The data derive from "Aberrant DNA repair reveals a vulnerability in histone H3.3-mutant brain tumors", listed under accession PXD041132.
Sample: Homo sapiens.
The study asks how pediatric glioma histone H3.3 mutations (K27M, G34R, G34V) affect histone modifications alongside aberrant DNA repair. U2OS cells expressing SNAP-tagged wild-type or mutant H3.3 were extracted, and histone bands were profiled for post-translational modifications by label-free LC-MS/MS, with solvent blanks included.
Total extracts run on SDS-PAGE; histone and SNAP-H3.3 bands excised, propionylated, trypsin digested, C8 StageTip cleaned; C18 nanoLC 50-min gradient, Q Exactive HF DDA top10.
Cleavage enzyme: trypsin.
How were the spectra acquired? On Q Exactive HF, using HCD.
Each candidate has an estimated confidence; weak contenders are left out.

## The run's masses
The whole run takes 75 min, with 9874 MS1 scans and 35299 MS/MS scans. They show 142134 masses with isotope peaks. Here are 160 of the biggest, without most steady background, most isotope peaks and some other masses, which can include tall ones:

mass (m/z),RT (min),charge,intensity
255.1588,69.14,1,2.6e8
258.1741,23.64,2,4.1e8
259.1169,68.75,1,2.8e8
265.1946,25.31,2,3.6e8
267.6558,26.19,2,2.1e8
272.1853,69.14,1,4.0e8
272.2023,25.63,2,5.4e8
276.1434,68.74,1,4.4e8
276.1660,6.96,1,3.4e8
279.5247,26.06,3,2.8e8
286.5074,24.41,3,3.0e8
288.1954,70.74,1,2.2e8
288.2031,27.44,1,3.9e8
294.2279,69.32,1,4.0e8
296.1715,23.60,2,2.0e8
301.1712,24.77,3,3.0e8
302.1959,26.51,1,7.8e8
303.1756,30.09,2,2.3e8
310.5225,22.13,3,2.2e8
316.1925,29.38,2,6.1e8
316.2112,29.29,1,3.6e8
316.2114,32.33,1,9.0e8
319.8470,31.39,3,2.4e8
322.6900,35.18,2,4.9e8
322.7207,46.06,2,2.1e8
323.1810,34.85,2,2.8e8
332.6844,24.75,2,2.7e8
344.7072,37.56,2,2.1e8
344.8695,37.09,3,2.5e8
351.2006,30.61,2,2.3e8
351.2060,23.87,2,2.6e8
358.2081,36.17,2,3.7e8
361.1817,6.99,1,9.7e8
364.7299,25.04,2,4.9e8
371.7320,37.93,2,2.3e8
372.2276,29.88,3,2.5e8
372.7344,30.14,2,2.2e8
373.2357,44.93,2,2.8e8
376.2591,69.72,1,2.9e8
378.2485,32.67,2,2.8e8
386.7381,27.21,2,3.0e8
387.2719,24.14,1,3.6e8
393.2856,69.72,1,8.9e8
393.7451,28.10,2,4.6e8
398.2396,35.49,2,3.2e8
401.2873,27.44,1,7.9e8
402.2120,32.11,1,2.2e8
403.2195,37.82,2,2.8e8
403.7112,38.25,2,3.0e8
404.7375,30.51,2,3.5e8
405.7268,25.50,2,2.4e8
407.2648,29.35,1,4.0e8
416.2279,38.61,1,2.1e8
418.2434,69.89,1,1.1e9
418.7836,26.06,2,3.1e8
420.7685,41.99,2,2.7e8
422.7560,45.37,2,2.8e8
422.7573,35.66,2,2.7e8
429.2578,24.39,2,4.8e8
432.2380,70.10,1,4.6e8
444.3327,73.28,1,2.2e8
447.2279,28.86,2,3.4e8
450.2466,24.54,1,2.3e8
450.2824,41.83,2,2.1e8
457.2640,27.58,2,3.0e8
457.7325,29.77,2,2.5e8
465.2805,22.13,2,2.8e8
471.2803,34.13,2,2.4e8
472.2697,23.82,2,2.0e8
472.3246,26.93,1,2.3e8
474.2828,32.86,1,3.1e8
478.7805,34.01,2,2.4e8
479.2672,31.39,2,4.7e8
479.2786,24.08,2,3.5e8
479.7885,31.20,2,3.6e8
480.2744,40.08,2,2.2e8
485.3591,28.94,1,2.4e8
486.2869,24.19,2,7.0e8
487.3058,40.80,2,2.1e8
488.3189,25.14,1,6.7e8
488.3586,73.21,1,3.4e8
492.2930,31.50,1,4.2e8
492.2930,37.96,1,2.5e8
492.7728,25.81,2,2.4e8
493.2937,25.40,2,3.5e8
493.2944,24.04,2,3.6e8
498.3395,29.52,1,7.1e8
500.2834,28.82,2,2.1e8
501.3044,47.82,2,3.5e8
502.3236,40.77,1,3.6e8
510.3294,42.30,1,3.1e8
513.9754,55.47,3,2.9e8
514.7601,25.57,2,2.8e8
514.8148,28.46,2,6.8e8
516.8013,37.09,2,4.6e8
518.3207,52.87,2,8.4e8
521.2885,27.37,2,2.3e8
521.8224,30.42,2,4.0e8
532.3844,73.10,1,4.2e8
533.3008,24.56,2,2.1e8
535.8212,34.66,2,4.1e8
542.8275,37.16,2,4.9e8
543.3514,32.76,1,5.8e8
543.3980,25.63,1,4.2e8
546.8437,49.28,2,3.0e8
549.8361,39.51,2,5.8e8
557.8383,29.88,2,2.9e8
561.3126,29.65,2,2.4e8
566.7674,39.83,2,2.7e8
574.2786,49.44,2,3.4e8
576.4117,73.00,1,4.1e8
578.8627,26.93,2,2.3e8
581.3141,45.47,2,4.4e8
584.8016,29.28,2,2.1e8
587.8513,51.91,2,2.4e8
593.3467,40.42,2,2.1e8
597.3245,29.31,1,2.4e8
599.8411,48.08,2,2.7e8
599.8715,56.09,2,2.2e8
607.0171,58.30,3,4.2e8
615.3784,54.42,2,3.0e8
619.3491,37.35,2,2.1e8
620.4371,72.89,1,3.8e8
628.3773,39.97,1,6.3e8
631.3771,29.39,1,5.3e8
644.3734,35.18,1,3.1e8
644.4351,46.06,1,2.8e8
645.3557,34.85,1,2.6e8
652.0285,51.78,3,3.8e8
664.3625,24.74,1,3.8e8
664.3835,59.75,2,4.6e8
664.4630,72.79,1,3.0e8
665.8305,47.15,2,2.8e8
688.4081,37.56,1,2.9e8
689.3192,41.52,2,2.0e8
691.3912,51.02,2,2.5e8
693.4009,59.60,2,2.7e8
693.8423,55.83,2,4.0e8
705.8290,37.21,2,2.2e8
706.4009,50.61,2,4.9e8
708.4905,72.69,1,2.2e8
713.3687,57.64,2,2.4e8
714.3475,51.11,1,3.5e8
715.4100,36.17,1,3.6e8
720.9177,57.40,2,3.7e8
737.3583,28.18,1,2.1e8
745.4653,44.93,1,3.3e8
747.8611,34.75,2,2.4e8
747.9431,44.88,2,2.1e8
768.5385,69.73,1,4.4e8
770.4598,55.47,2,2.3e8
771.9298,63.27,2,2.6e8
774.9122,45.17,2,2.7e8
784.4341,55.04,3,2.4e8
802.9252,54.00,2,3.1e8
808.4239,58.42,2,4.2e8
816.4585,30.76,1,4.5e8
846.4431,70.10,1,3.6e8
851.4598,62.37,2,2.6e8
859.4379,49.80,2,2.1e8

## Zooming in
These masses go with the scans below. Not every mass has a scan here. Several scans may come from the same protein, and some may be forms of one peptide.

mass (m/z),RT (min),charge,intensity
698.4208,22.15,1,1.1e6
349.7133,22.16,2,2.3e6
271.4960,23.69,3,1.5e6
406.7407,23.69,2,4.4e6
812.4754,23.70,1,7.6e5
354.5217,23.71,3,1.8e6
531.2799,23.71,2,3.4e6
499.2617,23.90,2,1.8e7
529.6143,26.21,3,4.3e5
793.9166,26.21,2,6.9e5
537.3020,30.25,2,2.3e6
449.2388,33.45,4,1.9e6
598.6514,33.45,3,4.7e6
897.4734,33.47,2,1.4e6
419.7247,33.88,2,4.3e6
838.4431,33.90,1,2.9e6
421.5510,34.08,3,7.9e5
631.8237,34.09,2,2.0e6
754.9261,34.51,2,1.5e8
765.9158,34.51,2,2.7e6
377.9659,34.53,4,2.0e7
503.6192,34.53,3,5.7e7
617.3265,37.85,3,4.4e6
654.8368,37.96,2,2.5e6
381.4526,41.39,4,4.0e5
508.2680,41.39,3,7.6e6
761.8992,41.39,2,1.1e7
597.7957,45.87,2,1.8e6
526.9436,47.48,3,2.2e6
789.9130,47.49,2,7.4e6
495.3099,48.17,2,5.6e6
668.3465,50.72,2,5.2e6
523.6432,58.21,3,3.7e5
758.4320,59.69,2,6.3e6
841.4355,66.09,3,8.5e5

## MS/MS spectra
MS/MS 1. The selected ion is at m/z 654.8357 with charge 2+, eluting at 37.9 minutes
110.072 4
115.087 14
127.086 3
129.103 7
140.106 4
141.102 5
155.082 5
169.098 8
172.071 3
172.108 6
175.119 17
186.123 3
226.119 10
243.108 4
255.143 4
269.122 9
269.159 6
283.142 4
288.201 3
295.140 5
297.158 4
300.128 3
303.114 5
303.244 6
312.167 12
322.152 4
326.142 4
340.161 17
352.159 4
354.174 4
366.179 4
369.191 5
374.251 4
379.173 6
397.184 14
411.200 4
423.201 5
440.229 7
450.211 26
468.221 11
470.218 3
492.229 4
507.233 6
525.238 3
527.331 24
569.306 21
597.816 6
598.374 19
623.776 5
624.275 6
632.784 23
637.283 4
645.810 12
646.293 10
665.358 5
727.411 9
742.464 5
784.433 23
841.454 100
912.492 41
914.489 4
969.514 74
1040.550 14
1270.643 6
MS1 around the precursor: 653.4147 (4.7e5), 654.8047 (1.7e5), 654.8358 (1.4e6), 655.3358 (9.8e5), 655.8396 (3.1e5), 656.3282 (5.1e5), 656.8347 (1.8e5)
Putative IDs: {"GGGPAGAGGEAPAALR": "very high"}
Source protein: Exosome complex component MTR3 (EXOSC6, Q5RKV6)
Peak identities: 841.45 = y9, 969.51 = y11, 912.49 = y10, 450.21 = b7-H2O, 527.33 = y5, 784.43 = y8, 569.31 = y13^2+, 598.37 = y6, 340.16 = b5, 175.12 = y1, 397.18 = b6, 1040.55 = y12, 312.17 = a5, 468.22 = b7, 226.12 = int(GPA), 269.12 = b4, 727.41 = y7, 169.10 = int(PA), 440.23 = a7, 379.17 = b6-H2O, 597.82 = y14^2+, 507.23 = b8-H2O, 155.08 = int(GP), 369.19 = a6, 141.10 = int(PA-CO), 411.20 = int(PAGAGG), 283.14 = int(GGPA), 243.11 = int(GAGG), 297.16 = int(PAGA), 322.15 = b5-H2O, 127.09 = int(GP-CO), 172.07 = b3, 525.24 = b8, 288.20 = y2

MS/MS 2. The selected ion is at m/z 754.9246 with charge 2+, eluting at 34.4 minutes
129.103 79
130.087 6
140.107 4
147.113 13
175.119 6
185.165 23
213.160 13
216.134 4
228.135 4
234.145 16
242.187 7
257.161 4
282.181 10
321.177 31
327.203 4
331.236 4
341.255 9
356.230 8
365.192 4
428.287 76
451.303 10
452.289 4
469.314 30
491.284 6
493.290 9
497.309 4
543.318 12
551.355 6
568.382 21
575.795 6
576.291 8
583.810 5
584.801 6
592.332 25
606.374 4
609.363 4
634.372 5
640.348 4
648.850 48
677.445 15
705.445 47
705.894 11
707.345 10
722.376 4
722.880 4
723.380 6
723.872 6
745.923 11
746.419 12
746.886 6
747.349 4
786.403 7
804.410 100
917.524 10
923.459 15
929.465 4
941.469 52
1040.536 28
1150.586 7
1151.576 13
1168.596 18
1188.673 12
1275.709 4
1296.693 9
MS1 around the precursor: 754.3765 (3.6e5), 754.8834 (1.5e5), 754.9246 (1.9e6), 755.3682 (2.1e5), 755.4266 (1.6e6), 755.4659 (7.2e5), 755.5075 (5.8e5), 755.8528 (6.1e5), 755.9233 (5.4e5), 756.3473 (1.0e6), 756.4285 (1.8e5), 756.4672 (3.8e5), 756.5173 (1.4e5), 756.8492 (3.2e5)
Putative IDs: {"VLKQVHPDTGISSK": "very high"}
Source protein: Histone H2B type 1-D (H2BC5, P58876) (or a close relative)
Peak identities: 804.41 = y8, 129.10 = y1-H2O, 941.47 = y9, 648.85 = y12^2+, 705.45 = b6, 321.18 = y3, 469.31 = b4, 1040.54 = y10, 592.33 = y6, 185.17 = a2, 568.38 = b5, 1168.60 = y11, 234.15 = y2, 923.46 = y9-H2O, 677.45 = a6, 213.16 = b2, 1151.58 = y11-NH3, 147.11 = y1, 1188.67 = b11, 746.42 = prec-NH3^2+, 745.92 = prec-H2O^2+, 917.52 = b8, 451.30 = b4-H2O, 1296.69 = y12, 493.29 = int(KQVH), 341.26 = b3, 576.29 = y11-NH3^2+, 356.23 = int(KQV), 242.19 = int(LK), 786.40 = y8-H2O, 1150.59 = y11-H2O, 130.09 = y1-NH3, 575.80 = y11-H2O^2+, 491.28 = y5, 551.36 = b5-NH3, 584.80 = y11^2+, 1275.71 = b12, 365.19 = int(QVH), 228.14 = int(QV), 452.29 = b4-NH3, 257.16 = int(KQ), 216.13 = y2-H2O

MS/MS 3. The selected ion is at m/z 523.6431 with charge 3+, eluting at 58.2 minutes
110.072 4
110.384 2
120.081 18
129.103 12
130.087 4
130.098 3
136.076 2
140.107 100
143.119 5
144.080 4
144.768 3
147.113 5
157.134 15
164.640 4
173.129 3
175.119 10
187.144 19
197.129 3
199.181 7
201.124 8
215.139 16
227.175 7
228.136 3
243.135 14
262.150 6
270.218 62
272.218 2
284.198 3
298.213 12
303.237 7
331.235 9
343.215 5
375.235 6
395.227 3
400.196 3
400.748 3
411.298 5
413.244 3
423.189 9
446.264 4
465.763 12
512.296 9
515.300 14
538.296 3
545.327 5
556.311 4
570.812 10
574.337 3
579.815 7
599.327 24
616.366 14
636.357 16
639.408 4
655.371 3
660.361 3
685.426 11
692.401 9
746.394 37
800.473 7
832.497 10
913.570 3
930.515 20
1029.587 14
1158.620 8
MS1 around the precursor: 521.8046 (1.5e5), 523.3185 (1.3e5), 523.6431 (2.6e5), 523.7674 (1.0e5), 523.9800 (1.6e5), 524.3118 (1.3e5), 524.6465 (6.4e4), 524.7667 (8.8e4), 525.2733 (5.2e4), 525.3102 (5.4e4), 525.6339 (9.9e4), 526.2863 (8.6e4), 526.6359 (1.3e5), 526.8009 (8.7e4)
Putative IDs: {"K[+56.0262]LIEVK[+56.0262]FSHLSR": "high"}
Source protein: Glycylpeptide N-tetradecanoyltransferase 1 (NMT1, P30419)
Peak identities: 270.22 = a2, 746.39 = y6, 599.33 = y5, 930.52 = y7, 120.08 = imm(F), 636.36 = y10^2+, 215.14 = int(IE-CO), 157.13 = a1, 1029.59 = y8, 243.14 = int(IE), 515.30 = y8^2+, 298.21 = b2, 465.76 = y7^2+, 175.12 = y1, 570.81 = y9-H2O^2+, 512.30 = y4, 201.12 = int(LS), 1158.62 = y9, 579.82 = y9^2+, 199.18 = int(LI-CO), 227.18 = int(LI), 375.24 = y3, 262.15 = y2, 411.30 = b3, 110.07 = imm(H), 639.41 = b5, 173.13 = int(LS-CO), 284.20 = int(VK[+56.0262])

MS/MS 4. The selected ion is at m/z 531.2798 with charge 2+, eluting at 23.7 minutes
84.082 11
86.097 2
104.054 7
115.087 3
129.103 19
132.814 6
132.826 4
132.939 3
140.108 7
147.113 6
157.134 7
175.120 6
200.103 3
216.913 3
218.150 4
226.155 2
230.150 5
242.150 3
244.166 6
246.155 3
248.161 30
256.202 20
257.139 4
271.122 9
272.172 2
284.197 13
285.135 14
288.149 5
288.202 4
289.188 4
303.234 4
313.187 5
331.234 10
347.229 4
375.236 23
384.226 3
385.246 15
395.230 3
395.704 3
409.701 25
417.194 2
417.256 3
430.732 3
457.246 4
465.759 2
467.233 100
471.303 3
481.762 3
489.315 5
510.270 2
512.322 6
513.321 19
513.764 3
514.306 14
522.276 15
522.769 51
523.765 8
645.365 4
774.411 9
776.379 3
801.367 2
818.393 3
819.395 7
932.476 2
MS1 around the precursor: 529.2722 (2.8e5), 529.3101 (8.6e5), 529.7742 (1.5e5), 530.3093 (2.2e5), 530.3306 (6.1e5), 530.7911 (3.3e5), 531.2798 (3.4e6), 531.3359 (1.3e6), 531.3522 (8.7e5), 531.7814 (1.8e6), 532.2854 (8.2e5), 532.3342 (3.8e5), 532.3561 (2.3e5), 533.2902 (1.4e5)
Putative IDs: {"MREASSRPK": "very high"}
Source protein: Endophilin-A2 (SH3GL1, Q99961)
Peak identities: 522.77 = prec-NH3^2+, 409.70 = b7^2+, 129.10 = y1-H2O, 522.28 = prec-H2O^2+, 84.08 = imm(K-NH3), 774.41 = y7, 271.12 = b2-NH3, 104.05 = imm(M), 244.17 = y2, 147.11 = y1, 288.15 = b2, 645.37 = y6, 457.25 = y8-NH3^2+, 818.39 = b7, 801.37 = b7-NH3, 465.76 = y8^2+, 226.16 = y2-H2O, 417.19 = b3

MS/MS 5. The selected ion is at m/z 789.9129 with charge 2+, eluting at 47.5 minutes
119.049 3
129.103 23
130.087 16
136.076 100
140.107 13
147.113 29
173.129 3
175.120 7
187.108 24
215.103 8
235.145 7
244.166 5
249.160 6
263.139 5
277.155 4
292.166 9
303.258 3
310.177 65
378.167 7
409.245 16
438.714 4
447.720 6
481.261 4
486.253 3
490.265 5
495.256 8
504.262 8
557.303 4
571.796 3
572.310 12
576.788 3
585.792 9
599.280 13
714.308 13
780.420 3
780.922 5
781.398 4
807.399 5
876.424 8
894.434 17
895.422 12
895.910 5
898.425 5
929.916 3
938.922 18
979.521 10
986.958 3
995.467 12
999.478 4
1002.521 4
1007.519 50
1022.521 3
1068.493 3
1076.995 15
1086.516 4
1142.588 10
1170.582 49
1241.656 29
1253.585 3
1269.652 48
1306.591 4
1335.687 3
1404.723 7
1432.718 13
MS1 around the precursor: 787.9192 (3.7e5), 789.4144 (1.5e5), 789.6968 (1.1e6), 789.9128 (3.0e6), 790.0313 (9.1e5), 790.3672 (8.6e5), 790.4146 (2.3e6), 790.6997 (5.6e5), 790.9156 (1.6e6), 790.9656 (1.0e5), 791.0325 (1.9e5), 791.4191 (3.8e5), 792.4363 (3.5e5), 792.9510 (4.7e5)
Putative IDs: {"SRK[+56.0262]ESYSIYVYK": "high"}
Source protein: Histone H2B type 1-J (H2BC11, P06899) (or a close relative)
Peak identities: 136.08 = imm(Y), 310.18 = y2, 1007.52 = b8, 1170.58 = b9, 1269.65 = b10, 147.11 = y1, 1241.66 = a10, 129.10 = y1-H2O, 894.43 = b7, 409.25 = y3, 130.09 = y1-NH3, 1432.72 = b11, 572.31 = y4, 1142.59 = a9, 979.52 = a8, 292.17 = y2-H2O, 585.79 = b9^2+, 504.26 = b8^2+, 495.26 = b8-H2O^2+, 876.42 = b7-H2O, 1404.72 = a11, 235.15 = int(YV-CO), 447.72 = b7^2+, 249.16 = int(IY-CO), 263.14 = int(YV), 807.40 = b6, 557.30 = b4, 438.71 = b7-H2O^2+, 277.16 = int(IY), 781.40 = prec-NH3^2+, 1335.69 = y10, 576.79 = b9-H2O^2+, 1022.52 = y8

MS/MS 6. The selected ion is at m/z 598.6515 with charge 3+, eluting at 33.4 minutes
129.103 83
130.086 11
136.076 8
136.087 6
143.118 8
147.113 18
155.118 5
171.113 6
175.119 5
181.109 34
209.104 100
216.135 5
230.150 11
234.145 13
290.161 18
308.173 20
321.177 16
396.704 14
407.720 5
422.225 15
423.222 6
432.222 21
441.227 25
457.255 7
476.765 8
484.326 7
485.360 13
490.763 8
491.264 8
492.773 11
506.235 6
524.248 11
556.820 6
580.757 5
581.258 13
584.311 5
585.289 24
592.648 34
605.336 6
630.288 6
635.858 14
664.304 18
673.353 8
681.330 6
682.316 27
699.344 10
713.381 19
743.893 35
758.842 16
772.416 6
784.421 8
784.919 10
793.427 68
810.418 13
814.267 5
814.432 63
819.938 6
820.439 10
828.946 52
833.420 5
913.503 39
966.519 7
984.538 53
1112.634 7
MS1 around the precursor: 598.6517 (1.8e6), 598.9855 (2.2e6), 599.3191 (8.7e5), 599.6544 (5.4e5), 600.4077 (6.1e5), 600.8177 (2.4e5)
Putative IDs: {"HAVSEGTKAVTKYTSSK": "very high"}
Source protein: Histone H2B type 1-D (H2BC5, P58876) (or a close relative)
Peak identities: 209.10 = b2, 129.10 = y1-H2O, 793.43 = y15^2+, 814.43 = y7, 984.54 = y9, 828.95 = y16^2+, 913.50 = y8, 743.89 = y14^2+, 592.65 = prec-H2O^3+, 181.11 = a2, 682.32 = b7, 441.23 = b9^2+, 585.29 = y5, 432.22 = b9-H2O^2+, 308.17 = b3, 713.38 = y6, 290.16 = b3-H2O, 664.30 = b7-H2O, 147.11 = y1, 321.18 = y3, 422.23 = y4, 396.70 = b8-H2O^2+, 635.86 = y12^2+, 810.42 = b8, 234.15 = y2, 492.77 = y9^2+, 524.25 = b5, 230.15 = int(TK), 130.09 = y1-NH3, 784.92 = y15-NH3^2+, 820.44 = y16-NH3^2+, 136.08 = imm(Y), 491.26 = b10^2+ 13C, 143.12 = int(AV-CO), 490.76 = b10^2+, 784.42 = y15-H2O^2+, 1112.63 = y10, 966.52 = y9-H2O, 457.26 = y8^2+, 819.94 = y16-H2O^2+, 605.34 = b12^2+, 171.11 = int(AV), 506.24 = b5-H2O, 556.82 = y10^2+, 407.72 = y7^2+, 216.14 = y2-H2O

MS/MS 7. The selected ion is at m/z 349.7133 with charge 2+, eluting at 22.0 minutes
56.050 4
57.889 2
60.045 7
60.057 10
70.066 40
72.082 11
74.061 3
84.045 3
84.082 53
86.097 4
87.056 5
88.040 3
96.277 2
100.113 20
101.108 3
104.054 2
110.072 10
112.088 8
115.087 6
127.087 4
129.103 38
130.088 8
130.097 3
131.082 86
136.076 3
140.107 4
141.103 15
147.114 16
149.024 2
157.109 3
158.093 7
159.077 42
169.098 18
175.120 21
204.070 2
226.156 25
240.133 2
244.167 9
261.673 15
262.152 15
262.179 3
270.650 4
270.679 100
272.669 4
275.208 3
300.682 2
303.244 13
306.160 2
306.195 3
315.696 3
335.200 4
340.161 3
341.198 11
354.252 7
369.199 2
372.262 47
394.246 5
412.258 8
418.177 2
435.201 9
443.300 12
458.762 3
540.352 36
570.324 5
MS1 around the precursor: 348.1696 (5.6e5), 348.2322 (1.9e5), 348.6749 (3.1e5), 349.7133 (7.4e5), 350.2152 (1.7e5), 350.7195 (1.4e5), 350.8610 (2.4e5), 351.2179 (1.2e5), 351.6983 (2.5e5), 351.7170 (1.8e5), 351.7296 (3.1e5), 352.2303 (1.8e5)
Putative IDs: {"SAPAPKK": "high"}
Source protein: Histone H2B type 1-D (H2BC5, P58876) (or a close relative)
Peak identities: 270.68 = y5^2+, 131.08 = a2, 84.08 = imm(K-NH3), 372.26 = y3, 159.08 = b2, 70.07 = imm(P), 129.10 = y1-H2O, 540.35 = y5, 226.16 = int(PK), 169.10 = int(AP), 147.11 = y1, 141.10 = int(AP-CO), 443.30 = y4, 341.20 = prec-NH3^2+, 130.09 = y1-NH3, 354.25 = y3-H2O, 60.05 = a1, 394.25 = int(PAPK), 275.21 = y2, 101.11 = imm(K), 306.20 = y6^2+, 240.13 = int(APA)

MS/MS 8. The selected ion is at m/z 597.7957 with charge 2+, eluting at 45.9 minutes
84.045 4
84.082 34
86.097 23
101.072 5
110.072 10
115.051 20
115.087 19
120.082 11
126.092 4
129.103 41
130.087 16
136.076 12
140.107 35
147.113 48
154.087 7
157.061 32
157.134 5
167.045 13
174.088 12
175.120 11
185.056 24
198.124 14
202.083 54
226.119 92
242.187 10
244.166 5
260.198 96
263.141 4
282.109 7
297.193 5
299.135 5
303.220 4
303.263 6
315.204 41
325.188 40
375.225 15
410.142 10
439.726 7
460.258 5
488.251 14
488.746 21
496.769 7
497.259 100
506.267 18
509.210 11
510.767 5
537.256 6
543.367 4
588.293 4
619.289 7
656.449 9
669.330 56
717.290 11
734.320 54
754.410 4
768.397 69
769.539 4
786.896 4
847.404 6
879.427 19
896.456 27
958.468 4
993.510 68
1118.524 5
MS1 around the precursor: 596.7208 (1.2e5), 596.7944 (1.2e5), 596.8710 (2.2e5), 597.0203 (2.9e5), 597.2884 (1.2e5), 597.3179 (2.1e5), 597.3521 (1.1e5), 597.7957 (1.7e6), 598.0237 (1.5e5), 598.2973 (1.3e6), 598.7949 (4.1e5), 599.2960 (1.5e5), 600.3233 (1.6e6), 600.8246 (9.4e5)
Putative IDs: {"SNPQVYMDIK": "very high"}
Source protein: Peptidyl-prolyl cis-trans isomerase E (PPIE, Q9UNP9)
Peak identities: 497.26 = y8^2+, 260.20 = y2, 226.12 = int(PQ), 768.40 = y6, 993.51 = y8, 669.33 = y5, 202.08 = b2, 734.32 = int(PQVYMD), 147.11 = y1, 129.10 = y1-H2O, 325.19 = int(PQV), 84.08 = imm(K-NH3), 896.46 = y7, 185.06 = b2-NH3, 86.10 = imm(L/I), 488.75 = y8-NH3^2+, 879.43 = y7-NH3, 506.27 = y4, 130.09 = y1-NH3, 375.23 = y3, 198.12 = int(PQ-CO), 488.25 = y4-H2O, 174.09 = a2, 136.08 = imm(Y), 509.21 = int(VYMD), 410.14 = int(YMD), 242.19 = y2-H2O, 439.73 = y7-H2O^2+, 282.11 = b3-NH3, 619.29 = int(PQVYM), 101.07 = imm(Q), 299.14 = b3, 263.14 = int(VY), 84.05 = imm(Q-NH3)

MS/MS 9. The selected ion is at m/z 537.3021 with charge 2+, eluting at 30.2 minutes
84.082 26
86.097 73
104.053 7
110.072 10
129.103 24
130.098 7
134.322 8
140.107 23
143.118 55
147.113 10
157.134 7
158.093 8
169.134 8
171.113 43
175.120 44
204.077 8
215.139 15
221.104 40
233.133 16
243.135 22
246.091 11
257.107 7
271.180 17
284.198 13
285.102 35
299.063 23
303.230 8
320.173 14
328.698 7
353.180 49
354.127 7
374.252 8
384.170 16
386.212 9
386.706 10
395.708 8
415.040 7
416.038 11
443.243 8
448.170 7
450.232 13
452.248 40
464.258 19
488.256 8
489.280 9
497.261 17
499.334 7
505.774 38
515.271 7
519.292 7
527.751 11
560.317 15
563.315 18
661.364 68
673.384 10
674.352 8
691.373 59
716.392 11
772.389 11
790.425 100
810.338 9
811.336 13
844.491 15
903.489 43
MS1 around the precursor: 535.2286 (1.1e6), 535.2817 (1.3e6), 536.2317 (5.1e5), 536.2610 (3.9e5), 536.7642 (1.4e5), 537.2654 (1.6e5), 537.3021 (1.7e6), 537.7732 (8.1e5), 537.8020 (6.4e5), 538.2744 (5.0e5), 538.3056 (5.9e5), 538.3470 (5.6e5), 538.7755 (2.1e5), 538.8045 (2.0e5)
Putative IDs: {"AVIETADRAK": "very high"}
Source protein: Peptidyl-prolyl cis-trans isomerase D (PPID, Q08752)
Peak identities: 86.10 = imm(L/I), 661.36 = y6, 143.12 = a2, 903.49 = y8, 171.11 = b2, 452.25 = y8^2+, 84.08 = imm(K-NH3), 129.10 = y1-H2O, 560.32 = y5, 284.20 = b3, 772.39 = y7-H2O, 386.71 = y7-H2O^2+, 147.11 = y1, 489.28 = y4, 374.25 = y3, 395.71 = y7^2+, 443.24 = y8-H2O^2+

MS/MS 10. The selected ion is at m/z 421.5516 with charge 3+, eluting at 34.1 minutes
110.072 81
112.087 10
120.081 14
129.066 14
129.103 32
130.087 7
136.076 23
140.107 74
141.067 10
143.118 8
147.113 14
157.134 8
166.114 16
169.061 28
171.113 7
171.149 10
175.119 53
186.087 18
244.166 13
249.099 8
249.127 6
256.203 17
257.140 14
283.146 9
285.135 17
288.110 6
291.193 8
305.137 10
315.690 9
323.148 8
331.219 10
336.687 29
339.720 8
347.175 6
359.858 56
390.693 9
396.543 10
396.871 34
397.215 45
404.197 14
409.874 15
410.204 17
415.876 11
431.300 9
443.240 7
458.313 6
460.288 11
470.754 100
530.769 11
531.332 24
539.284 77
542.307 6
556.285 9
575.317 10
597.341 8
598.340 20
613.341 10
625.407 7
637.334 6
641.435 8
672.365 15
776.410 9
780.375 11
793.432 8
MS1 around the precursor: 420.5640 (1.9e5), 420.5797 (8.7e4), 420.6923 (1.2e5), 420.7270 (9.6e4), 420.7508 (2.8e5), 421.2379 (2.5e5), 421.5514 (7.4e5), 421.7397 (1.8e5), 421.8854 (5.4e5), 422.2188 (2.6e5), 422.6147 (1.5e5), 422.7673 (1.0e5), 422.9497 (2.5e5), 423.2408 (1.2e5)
Putative IDs: {"GQHFYAVERR": "very high"}
Source protein: Thyroid receptor-interacting protein 6 (TRIP6, Q15654)
Peak identities: 470.75 = y7^2+, 110.07 = imm(H), 539.28 = y8^2+, 359.86 = y8^3+, 175.12 = y1, 397.22 = y6^2+, 169.06 = b2-NH3, 136.08 = imm(Y), 186.09 = b2, 285.14 = int(HF), 166.11 = y2^2+, 120.08 = imm(F), 257.14 = int(HF-CO), 415.88 = prec-NH3^3+, 530.77 = y8-NH3^2+, 305.14 = b3-H2O, 613.34 = y5-NH3, 331.22 = y2, 112.09 = imm(R-NH3), 315.69 = y5^2+, 776.41 = y6-NH3, 323.15 = b3, 143.12 = int(AV-CO), 793.43 = y6, 171.11 = int(AV), 443.24 = y3-NH3, 542.31 = y4-NH3

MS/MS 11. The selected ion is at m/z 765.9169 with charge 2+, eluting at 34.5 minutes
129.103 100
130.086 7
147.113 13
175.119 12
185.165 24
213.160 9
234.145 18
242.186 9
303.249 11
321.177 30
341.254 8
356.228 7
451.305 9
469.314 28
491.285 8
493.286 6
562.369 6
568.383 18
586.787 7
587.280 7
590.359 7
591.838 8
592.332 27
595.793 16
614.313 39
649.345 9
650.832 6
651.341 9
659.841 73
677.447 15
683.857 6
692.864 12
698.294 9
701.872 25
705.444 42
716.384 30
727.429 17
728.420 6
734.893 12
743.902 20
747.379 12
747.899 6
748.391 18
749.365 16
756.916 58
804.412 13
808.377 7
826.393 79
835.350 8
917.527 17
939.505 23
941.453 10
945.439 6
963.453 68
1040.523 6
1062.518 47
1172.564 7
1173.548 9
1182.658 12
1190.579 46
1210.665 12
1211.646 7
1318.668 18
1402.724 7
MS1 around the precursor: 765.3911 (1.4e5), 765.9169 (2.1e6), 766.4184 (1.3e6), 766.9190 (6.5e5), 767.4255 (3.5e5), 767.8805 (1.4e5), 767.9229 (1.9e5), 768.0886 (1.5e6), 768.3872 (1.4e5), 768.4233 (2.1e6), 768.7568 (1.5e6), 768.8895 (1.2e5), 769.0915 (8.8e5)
Against scan 2, this peptide measures about 21.98 Da heavier. The peaks in common include scan 2's b4, b5, b6, y1, y2, y3, y5 and y6. Moved by the same mass: scan 2's b8 to 939.51, b11 to 1210.67, y8 to 826.39, y9 to 963.45, y10 to 1062.52.
Putative IDs: {"VLKQVHPDTGISSK with a sodium ion in place of a proton (+21.982 Da) (unlocalised)": "high"}
Source protein: Histone H2B type 1-D (H2BC5, P58876) (or a close relative)
Peak identities: 129.10 = y1-H2O, 826.39 = y8, 659.84 = y12^2+, 963.45 = y9, 756.92 = prec-H2O^2+, 1062.52 = y10, 1190.58 = y11, 705.44 = b6, 716.38 = y13^2+, 321.18 = y3, 469.31 = b4, 592.33 = y6, 185.17 = a2, 939.51 = b8, 234.15 = y2, 1318.67 = y12, 568.38 = b5, 595.79 = y11^2+, 677.45 = a6, 147.11 = y1, 1210.67 = b11, 1182.66 = a11, 692.86 = b13^2+, 451.31 = b4-H2O, 213.16 = b2, 242.19 = int(LK), 1173.55 = y11-NH3, 649.35 = b12^2+, 491.29 = y5, 341.25 = b3, 130.09 = y1-NH3, 808.38 = y8-H2O, 356.23 = int(KQV), 587.28 = y11-NH3^2+, 1172.56 = y11-H2O, 586.79 = y11-H2O^2+, 683.86 = b13-H2O^2+, 493.29 = int(KQVH), 650.83 = y12-H2O^2+, 945.44 = y9-H2O

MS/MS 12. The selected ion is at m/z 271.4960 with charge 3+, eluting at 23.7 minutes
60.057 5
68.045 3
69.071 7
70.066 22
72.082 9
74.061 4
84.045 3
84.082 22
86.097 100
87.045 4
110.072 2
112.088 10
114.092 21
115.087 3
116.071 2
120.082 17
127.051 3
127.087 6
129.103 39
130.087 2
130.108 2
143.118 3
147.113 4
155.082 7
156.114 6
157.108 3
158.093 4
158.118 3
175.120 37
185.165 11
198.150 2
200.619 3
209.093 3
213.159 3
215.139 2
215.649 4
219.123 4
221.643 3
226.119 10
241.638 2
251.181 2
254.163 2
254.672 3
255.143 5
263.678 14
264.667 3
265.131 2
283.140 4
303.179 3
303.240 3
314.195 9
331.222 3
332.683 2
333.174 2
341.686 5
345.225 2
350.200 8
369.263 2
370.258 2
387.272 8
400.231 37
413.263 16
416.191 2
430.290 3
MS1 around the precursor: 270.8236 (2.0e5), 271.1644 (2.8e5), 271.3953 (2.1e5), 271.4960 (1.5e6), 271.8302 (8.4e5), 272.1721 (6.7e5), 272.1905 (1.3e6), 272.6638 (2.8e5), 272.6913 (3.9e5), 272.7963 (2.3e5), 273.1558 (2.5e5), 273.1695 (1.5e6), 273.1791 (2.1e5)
Putative IDs: {"IGNKPAGR": "very high"}
Source protein: Peptidyl-prolyl cis-trans isomerase E (PPIE, Q9UNP9)
Peak identities: 86.10 = imm(L/I), 400.23 = y4, 175.12 = y1, 84.08 = imm(K-NH3), 70.07 = imm(P), 226.12 = int(PAG), 112.09 = imm(R-NH3), 350.20 = y7^2+, 341.69 = y7-NH3^2+, 158.09 = y1-NH3, 303.18 = y3, 143.12 = a2, 200.62 = y4^2+, 264.67 = y5^2+, 157.11 = y1-H2O

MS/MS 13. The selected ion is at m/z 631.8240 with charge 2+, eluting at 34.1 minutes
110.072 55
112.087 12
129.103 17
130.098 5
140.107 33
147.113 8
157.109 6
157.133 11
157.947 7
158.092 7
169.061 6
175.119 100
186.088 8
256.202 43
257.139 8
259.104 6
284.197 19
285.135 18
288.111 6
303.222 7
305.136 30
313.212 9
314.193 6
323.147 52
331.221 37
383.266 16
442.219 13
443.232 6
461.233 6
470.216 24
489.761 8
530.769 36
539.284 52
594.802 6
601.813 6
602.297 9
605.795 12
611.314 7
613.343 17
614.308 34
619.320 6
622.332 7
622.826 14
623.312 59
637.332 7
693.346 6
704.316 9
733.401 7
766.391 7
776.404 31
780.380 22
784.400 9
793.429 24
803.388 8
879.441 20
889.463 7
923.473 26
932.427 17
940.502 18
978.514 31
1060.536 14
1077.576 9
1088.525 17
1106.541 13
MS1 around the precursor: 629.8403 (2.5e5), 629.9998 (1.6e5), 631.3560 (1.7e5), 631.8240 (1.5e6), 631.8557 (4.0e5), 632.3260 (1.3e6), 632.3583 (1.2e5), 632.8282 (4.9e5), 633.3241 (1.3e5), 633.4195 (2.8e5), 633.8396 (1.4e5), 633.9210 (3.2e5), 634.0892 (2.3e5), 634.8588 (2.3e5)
Same neutral mass as scan 10, at another charge and at about the same time. Recurring here: scan 10's b2, b3, y1, y2, y6 and y8^2+.
Putative IDs: {"GQHFYAVERR": "very high"}
Source protein: Thyroid receptor-interacting protein 6 (TRIP6, Q15654)
Peak identities: 175.12 = y1, 623.31 = prec-NH3^2+, 110.07 = imm(H), 323.15 = b3, 539.28 = y8^2+, 331.22 = y2, 530.77 = y8-NH3^2+, 776.40 = y6-NH3, 305.14 = b3-H2O, 923.47 = y7-NH3, 470.22 = b4, 793.43 = y6, 940.50 = y7, 285.14 = int(HF), 1088.53 = b9, 932.43 = b8, 613.34 = y5-NH3, 1060.54 = y8-NH3, 442.22 = a4, 112.09 = imm(R-NH3), 704.32 = b6, 313.21 = y2-H2O, 257.14 = int(HF-CO), 186.09 = b2, 803.39 = b7, 158.09 = a2, 157.11 = y1-H2O, 594.80 = y9-NH3^2+, 169.06 = b2-NH3, 314.19 = y2-NH3

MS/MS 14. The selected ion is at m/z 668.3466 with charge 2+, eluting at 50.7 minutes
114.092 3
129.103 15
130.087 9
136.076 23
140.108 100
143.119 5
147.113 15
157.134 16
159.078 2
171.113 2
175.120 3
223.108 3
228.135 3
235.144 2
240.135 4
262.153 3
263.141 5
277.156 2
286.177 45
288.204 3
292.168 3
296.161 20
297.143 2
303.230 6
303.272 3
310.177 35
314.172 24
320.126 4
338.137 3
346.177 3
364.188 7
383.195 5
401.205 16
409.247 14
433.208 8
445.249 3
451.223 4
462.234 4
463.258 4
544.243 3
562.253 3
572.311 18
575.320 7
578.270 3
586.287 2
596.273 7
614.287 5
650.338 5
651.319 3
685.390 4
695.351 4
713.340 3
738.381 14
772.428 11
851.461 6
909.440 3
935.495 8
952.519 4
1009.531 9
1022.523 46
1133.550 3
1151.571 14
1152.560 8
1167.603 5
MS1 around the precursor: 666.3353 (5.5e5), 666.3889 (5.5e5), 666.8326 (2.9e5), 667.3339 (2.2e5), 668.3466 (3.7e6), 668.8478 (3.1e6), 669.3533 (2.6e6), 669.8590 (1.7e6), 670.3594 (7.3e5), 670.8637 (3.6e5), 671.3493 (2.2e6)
Against scan 5, this peptide measures about 243.13 Da lighter. Shared peaks include scan 5's y1, y2, y3, y4 and y8. Shifted by that mass: that scan's b4 to 314.17 (b2 here).
Putative IDs: {"K[+56.0262]ESYSIYVYK": "moderate", "[+56.0262]-KESYSIYVYK": "very low"}
The peaks do not settle the modification site.
Source protein: Histone H2B type 1-J (H2BC11, P06899) (or a close relative)
Peak identities for the leading candidate: 1022.52 = y8, 286.18 = a2, 310.18 = y2, 314.17 = b2, 136.08 = imm(Y), 296.16 = b2-H2O, 572.31 = y4, 401.21 = b3, 157.13 = a1, 129.10 = y1-H2O, 147.11 = y1, 409.25 = y3, 1151.57 = y9, 772.43 = y6, 130.09 = y1-NH3, 935.50 = y7, 364.19 = int(YSI), 383.20 = b3-H2O, 263.14 = int(YV), 685.39 = y5, 451.22 = int(SYSI), 463.26 = int(SIYV), 320.13 = int(SYS-H2O), 1133.55 = y9-H2O, 338.14 = int(SYS), 292.17 = y2-H2O, 346.18 = int(YSI-H2O), 909.44 = b7-H2O, 277.16 = int(IY), 586.29 = b9-H2O^2+, 235.14 = int(YV-CO), 297.14 = b2-NH3

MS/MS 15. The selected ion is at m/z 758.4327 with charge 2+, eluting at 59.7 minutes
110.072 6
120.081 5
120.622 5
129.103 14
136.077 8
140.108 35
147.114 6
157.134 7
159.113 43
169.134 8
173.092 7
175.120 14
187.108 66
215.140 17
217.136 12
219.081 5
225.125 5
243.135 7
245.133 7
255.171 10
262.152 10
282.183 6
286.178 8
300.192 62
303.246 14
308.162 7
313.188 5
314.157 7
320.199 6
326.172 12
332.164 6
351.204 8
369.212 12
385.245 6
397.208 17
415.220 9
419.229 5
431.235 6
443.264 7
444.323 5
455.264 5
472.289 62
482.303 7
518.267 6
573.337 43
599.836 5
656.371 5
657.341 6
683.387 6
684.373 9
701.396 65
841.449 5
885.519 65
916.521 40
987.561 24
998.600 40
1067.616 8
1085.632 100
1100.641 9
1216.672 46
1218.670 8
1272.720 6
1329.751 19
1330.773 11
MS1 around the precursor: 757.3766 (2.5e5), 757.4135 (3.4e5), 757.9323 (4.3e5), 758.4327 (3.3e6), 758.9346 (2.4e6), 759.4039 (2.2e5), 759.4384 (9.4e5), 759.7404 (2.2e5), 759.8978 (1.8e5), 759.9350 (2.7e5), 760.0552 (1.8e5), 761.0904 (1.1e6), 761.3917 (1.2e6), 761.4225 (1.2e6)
Putative IDs: {"SVLMSLK[+56.0262]QTPLSR": "high"}
Source protein: Clathrin light chain B (CLTB, P09497)
Peak identities: 1085.63 = y9, 187.11 = b2, 885.52 = y7, 701.40 = y6, 472.29 = y4, 300.19 = b3, 1216.67 = y10, 573.34 = y5, 159.11 = a2, 998.60 = y8, 1329.75 = y11, 175.12 = y1, 217.14 = int(LM-CO), 262.15 = y2, 684.37 = y6-NH3, 351.20 = y6^2+, 1067.62 = y9-H2O, 245.13 = int(LM), 443.26 = y7^2+, 683.39 = y6-H2O, 385.25 = int(SLK[+56.0262]), 431.24 = b4, 332.16 = int(LMS), 518.27 = b5, 282.18 = b3-H2O, 313.19 = int(K[+56.0262]Q), 219.08 = int(MS), 455.26 = y4-NH3, 656.37 = y11-H2O^2+, 599.84 = y10-H2O^2+

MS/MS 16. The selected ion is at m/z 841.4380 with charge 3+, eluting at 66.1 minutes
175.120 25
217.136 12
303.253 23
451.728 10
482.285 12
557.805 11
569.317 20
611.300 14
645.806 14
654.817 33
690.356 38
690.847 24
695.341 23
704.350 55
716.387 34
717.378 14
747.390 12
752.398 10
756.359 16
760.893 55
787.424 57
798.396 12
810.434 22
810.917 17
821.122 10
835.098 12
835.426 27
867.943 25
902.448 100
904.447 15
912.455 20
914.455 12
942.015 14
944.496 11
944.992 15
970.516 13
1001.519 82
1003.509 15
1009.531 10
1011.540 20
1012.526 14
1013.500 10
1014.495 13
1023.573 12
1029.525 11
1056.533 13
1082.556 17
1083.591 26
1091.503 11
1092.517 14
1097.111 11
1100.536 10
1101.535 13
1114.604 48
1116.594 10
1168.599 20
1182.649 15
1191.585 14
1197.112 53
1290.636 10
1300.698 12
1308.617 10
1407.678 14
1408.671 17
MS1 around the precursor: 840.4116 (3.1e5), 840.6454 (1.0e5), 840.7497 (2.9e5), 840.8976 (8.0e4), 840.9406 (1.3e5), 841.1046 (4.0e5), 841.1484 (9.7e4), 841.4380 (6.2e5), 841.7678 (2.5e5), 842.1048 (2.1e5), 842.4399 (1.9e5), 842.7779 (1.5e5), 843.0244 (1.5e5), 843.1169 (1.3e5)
Putative IDs: {"KGPEFTREFESVLVDAFSHVAR selected as M+1": "very high"}
Source protein: Regulation of nuclear pre-mRNA domain-containing protein 1B (RPRD1B, Q9NQG5)
Peak identities: 902.45 = y8, 1001.52 = y9, 787.42 = y7, 760.89 = b13^2+, 704.35 = b12^2+, 1197.11 = y21^2+, 1114.60 = y10, 716.39 = y6, 654.82 = b11^2+, 835.43 = prec-NH3^3+, 175.12 = y1, 867.94 = b15^2+, 695.34 = b12-H2O^2+, 810.43 = b14^2+, 569.32 = y5, 1168.60 = y20^2+, 645.81 = b11-H2O^2+, 611.30 = b10^2+, 835.10 = prec-H2O^3+, 482.29 = y4, 1300.70 = y12, 557.81 = y10^2+, 1308.62 = b11, 451.73 = y8^2+

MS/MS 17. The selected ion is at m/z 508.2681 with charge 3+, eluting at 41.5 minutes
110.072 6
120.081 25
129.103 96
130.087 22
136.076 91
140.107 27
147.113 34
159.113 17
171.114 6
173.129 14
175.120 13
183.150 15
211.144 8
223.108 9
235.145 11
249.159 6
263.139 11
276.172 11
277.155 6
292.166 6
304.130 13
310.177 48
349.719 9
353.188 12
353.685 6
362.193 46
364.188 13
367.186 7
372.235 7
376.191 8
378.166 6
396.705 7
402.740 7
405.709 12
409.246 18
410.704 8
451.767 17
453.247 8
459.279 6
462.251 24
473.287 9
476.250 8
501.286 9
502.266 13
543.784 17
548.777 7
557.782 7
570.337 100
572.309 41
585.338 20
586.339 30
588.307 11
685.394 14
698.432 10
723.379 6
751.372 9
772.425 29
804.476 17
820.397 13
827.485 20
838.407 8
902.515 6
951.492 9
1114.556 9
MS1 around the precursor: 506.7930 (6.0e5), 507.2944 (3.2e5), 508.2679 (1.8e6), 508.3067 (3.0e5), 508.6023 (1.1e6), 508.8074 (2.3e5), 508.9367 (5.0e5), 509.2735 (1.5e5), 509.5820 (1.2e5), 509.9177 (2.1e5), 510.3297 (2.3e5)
Relative to scan 5, this peptide measures about 56.03 Da lighter. The peaks in common include scan 5's y1, y2, y3 and y4. Moved by the same mass, divided by the ion's charge: that scan's b6 to 751.37, b7 to 838.41, b8 to 951.49, b8^2+ to 476.25, b9 to 1114.56.
Putative IDs: {"SRKESYSIYVYK": "very high"}
Source protein: Histone H2B type 1-J (H2BC11, P06899) (or a close relative)
Peak identities: 129.10 = y1-H2O, 136.08 = imm(Y), 310.18 = y2, 572.31 = y4, 147.11 = y1, 772.43 = y6, 130.09 = y1-NH3, 409.25 = y3, 685.39 = y5, 820.40 = b7-H2O, 502.27 = prec-H2O^3+, 364.19 = int(YSI), 588.31 = b5, 1114.56 = b9, 751.37 = b6, 951.49 = b8, 838.41 = b7, 376.19 = b6^2+, 410.70 = b7-H2O^2+, 476.25 = b8^2+, 367.19 = b6-H2O^2+, 372.24 = b3, 548.78 = b9-H2O^2+, 557.78 = b9^2+, 723.38 = a6, 292.17 = y2-H2O

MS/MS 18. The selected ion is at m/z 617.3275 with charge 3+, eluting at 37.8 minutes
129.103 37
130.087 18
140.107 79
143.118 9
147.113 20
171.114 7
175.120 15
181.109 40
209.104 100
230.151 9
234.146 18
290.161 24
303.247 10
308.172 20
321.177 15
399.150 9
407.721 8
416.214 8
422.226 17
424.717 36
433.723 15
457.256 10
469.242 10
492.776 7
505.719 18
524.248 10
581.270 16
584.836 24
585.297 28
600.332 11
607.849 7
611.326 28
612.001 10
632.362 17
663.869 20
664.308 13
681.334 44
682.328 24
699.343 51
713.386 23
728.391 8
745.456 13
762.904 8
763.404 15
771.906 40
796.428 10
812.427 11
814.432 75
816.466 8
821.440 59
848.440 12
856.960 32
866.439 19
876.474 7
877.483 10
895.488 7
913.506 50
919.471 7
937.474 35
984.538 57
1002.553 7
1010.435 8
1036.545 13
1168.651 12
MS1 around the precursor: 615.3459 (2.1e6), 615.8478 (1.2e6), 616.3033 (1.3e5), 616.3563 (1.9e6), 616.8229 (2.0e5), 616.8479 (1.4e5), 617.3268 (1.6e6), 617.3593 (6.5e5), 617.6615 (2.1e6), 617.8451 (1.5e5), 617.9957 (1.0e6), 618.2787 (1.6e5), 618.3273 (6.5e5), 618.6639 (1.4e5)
Against scan 6, this peptide measures about 56.03 Da heavier. Recurring here: scan 6's y4, y6, y7, y7^2+, y8, y8^2+, y9 and y9^2+. Moved by the same mass, divided by the ion's charge: that scan's b8 to 866.44, b9^2+ to 469.24, y10 to 1168.65, y10^2+ to 584.84, y12^2+ to 663.87.
Putative IDs: {"HAVSEGTK[+56.0262]AVTKYTSSK": "high"}
Source protein: Histone H2B type 1-D (H2BC5, P58876) (or a close relative)
Peak identities: 209.10 = b2, 814.43 = y7, 821.44 = y15^2+, 984.54 = y9, 913.51 = y8, 181.11 = a2, 771.91 = y14^2+, 129.10 = y1-H2O, 424.72 = b8-H2O^2+, 937.47 = b9, 856.96 = y16^2+, 611.33 = prec-H2O^3+, 290.16 = b3-H2O, 584.84 = y10^2+, 713.39 = y6, 663.87 = y12^2+, 308.17 = b3, 147.11 = y1, 866.44 = b8, 130.09 = y1-NH3, 234.15 = y2, 422.23 = y4, 581.27 = b6, 321.18 = y3, 433.72 = b8^2+, 664.31 = b7-H2O, 1036.55 = b10, 1168.65 = y10, 469.24 = b9^2+, 524.25 = b5, 796.43 = y7-H2O, 457.26 = y8^2+, 143.12 = int(AV-CO), 230.15 = int(TK), 407.72 = y7^2+, 762.90 = y14-H2O^2+, 728.39 = y13^2+, 171.11 = int(AV), 895.49 = y8-H2O, 919.47 = b9-H2O, 492.78 = y9^2+

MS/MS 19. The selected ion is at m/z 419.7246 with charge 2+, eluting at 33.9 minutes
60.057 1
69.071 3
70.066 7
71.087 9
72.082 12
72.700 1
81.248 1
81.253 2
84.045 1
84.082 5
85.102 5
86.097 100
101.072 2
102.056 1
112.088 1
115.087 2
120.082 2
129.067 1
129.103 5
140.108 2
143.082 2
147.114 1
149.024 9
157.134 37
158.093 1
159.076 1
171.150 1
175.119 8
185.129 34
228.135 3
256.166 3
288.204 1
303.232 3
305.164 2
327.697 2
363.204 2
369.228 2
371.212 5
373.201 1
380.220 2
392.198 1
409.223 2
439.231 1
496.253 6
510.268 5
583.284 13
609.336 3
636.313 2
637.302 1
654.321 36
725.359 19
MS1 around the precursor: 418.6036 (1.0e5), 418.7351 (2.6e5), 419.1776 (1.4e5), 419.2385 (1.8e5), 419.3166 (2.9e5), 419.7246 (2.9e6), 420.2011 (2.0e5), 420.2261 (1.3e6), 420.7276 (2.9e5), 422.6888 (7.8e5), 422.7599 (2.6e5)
Putative IDs: {"IAASSSFR": "very high"}
Source protein: Endophilin-A2 (SH3GL1, Q99961)
Peak identities: 86.10 = imm(L/I), 157.13 = a2, 654.32 = y6, 185.13 = b2, 725.36 = y7, 583.28 = y5, 175.12 = y1, 496.25 = y4, 256.17 = b3, 115.09 = int(AA-CO), 409.22 = y3, 120.08 = imm(F), 305.16 = y2-NH3, 636.31 = y6-H2O, 143.08 = int(AA), 392.20 = y3-NH3, 159.08 = int(AS), 637.30 = y6-NH3, 158.09 = y1-NH3, 112.09 = imm(R-NH3)

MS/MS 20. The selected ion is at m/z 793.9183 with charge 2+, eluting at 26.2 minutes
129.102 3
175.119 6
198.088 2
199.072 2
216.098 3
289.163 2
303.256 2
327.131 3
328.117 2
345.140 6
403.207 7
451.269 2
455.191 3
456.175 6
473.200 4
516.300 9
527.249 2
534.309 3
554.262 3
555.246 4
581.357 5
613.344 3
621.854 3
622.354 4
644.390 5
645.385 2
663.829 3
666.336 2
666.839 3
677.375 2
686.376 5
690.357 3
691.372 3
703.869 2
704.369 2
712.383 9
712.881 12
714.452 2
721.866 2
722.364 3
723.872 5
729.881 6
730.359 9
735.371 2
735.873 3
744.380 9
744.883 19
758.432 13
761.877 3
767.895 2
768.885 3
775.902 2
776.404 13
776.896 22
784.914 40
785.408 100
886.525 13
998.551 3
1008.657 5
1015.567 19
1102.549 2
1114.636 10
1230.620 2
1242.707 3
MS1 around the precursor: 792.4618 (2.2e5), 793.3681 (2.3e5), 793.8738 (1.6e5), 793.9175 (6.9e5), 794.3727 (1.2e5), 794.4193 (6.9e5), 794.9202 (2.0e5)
Putative IDs: {"QSEQVEKNKINNR": "very high"}
Source protein: Clathrin light chain B (CLTB, P09497)
Peak identities: 785.41 = prec-NH3^2+, 784.91 = prec-H2O^2+, 1015.57 = y8, 886.53 = y7, 758.43 = y6, 1114.64 = y9, 403.21 = y3, 456.18 = b4-NH3, 175.12 = y1, 729.88 = y12^2+, 345.14 = b3, 644.39 = y5, 686.38 = y11^2+, 555.25 = b5-NH3, 473.20 = b4, 622.35 = y10^2+ 13C, 613.34 = y10-NH3^2+, 455.19 = b4-H2O, 621.85 = y10^2+, 1242.71 = y10, 998.55 = y8-NH3, 327.13 = b3-H2O, 554.26 = b5-H2O, 216.10 = b2, 289.16 = y2, 328.12 = b3-NH3, 198.09 = b2-H2O, 677.38 = y11-H2O^2+, 199.07 = b2-NH3

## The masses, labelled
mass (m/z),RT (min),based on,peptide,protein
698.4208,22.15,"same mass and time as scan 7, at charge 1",SAPAPKK,H2BC5 (or a close relative)
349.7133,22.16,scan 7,SAPAPKK,H2BC5 (or a close relative)
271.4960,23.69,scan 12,IGNKPAGR,PPIE
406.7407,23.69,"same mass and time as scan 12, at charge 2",IGNKPAGR,PPIE
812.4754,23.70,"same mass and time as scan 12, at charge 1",IGNKPAGR,PPIE
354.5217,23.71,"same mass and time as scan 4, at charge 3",MREASSRPK,SH3GL1
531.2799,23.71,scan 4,MREASSRPK,SH3GL1
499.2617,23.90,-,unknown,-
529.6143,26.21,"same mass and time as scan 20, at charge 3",QSEQVEKNKINNR,CLTB
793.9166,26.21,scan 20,QSEQVEKNKINNR,CLTB
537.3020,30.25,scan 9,AVIETADRAK,PPID
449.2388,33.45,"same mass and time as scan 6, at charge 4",HAVSEGTKAVTKYTSSK,H2BC5 (or a close relative)
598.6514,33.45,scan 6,HAVSEGTKAVTKYTSSK,H2BC5 (or a close relative)
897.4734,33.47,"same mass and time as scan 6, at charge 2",HAVSEGTKAVTKYTSSK,H2BC5 (or a close relative)
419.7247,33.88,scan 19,IAASSSFR,SH3GL1
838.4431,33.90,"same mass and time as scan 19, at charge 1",IAASSSFR,SH3GL1
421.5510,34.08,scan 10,GQHFYAVERR,TRIP6
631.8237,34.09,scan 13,GQHFYAVERR,TRIP6
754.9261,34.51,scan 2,VLKQVHPDTGISSK,H2BC5 (or a close relative)
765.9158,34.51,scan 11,"VLKQVHPDTGISSK plus a sodium ion in place of a proton (+21.982 Da), site not determined",H2BC5 (or a close relative)
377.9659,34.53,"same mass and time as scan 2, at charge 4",VLKQVHPDTGISSK,H2BC5 (or a close relative)
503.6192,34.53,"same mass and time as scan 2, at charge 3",VLKQVHPDTGISSK,H2BC5 (or a close relative)
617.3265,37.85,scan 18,HAVSEGTK[+56.0262]AVTKYTSSK,H2BC5 (or a close relative)
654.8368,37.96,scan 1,GGGPAGAGGEAPAALR,EXOSC6
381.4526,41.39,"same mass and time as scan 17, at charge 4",SRKESYSIYVYK,H2BC11 (or a close relative)
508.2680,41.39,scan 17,SRKESYSIYVYK,H2BC11 (or a close relative)
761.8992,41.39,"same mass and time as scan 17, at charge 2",SRKESYSIYVYK,H2BC11 (or a close relative)
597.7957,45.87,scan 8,SNPQVYMDIK,PPIE
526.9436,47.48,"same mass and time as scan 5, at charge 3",SRK[+56.0262]ESYSIYVYK,H2BC11 (or a close relative)
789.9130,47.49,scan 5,SRK[+56.0262]ESYSIYVYK,H2BC11 (or a close relative)
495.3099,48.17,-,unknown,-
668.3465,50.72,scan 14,K[+56.0262]ESYSIYVYK (site uncertain),H2BC11 (or a close relative)
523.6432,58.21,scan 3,K[+56.0262]LIEVK[+56.0262]FSHLSR,NMT1
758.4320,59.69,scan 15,SVLMSLK[+56.0262]QTPLSR,CLTB
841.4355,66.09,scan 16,KGPEFTREFESVLVDAFSHVAR selected as M+1,RPRD1B

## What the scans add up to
- Scans 2, 6, 7, 11 and 18: 3 peptides of Histone H2B type 1-D (H2BC5, P58876). These scans cover residues 7-13, 45-58 and 110-126 of its 126 residues. Each could also come from a close relative.
- Scans 4 and 19: 2 peptides of Endophilin-A2 (SH3GL1, Q99961). These scans cover residues 244-252 and 283-290 of its 368 residues.
- Scans 5, 14 and 17: 2 peptides of Histone H2B type 1-J (H2BC11, P06899). These scans cover residues 33-44 of its 126 residues. Each could also come from a close relative.
- Scans 8 and 12: 2 peptides of Peptidyl-prolyl cis-trans isomerase E (PPIE, Q9UNP9). These scans cover residues 138-155 of its 301 residues.
- Scans 15 and 20: 2 peptides of Clathrin light chain B (CLTB, P09497). These scans cover residues 143-155 and 217-229 of its 229 residues.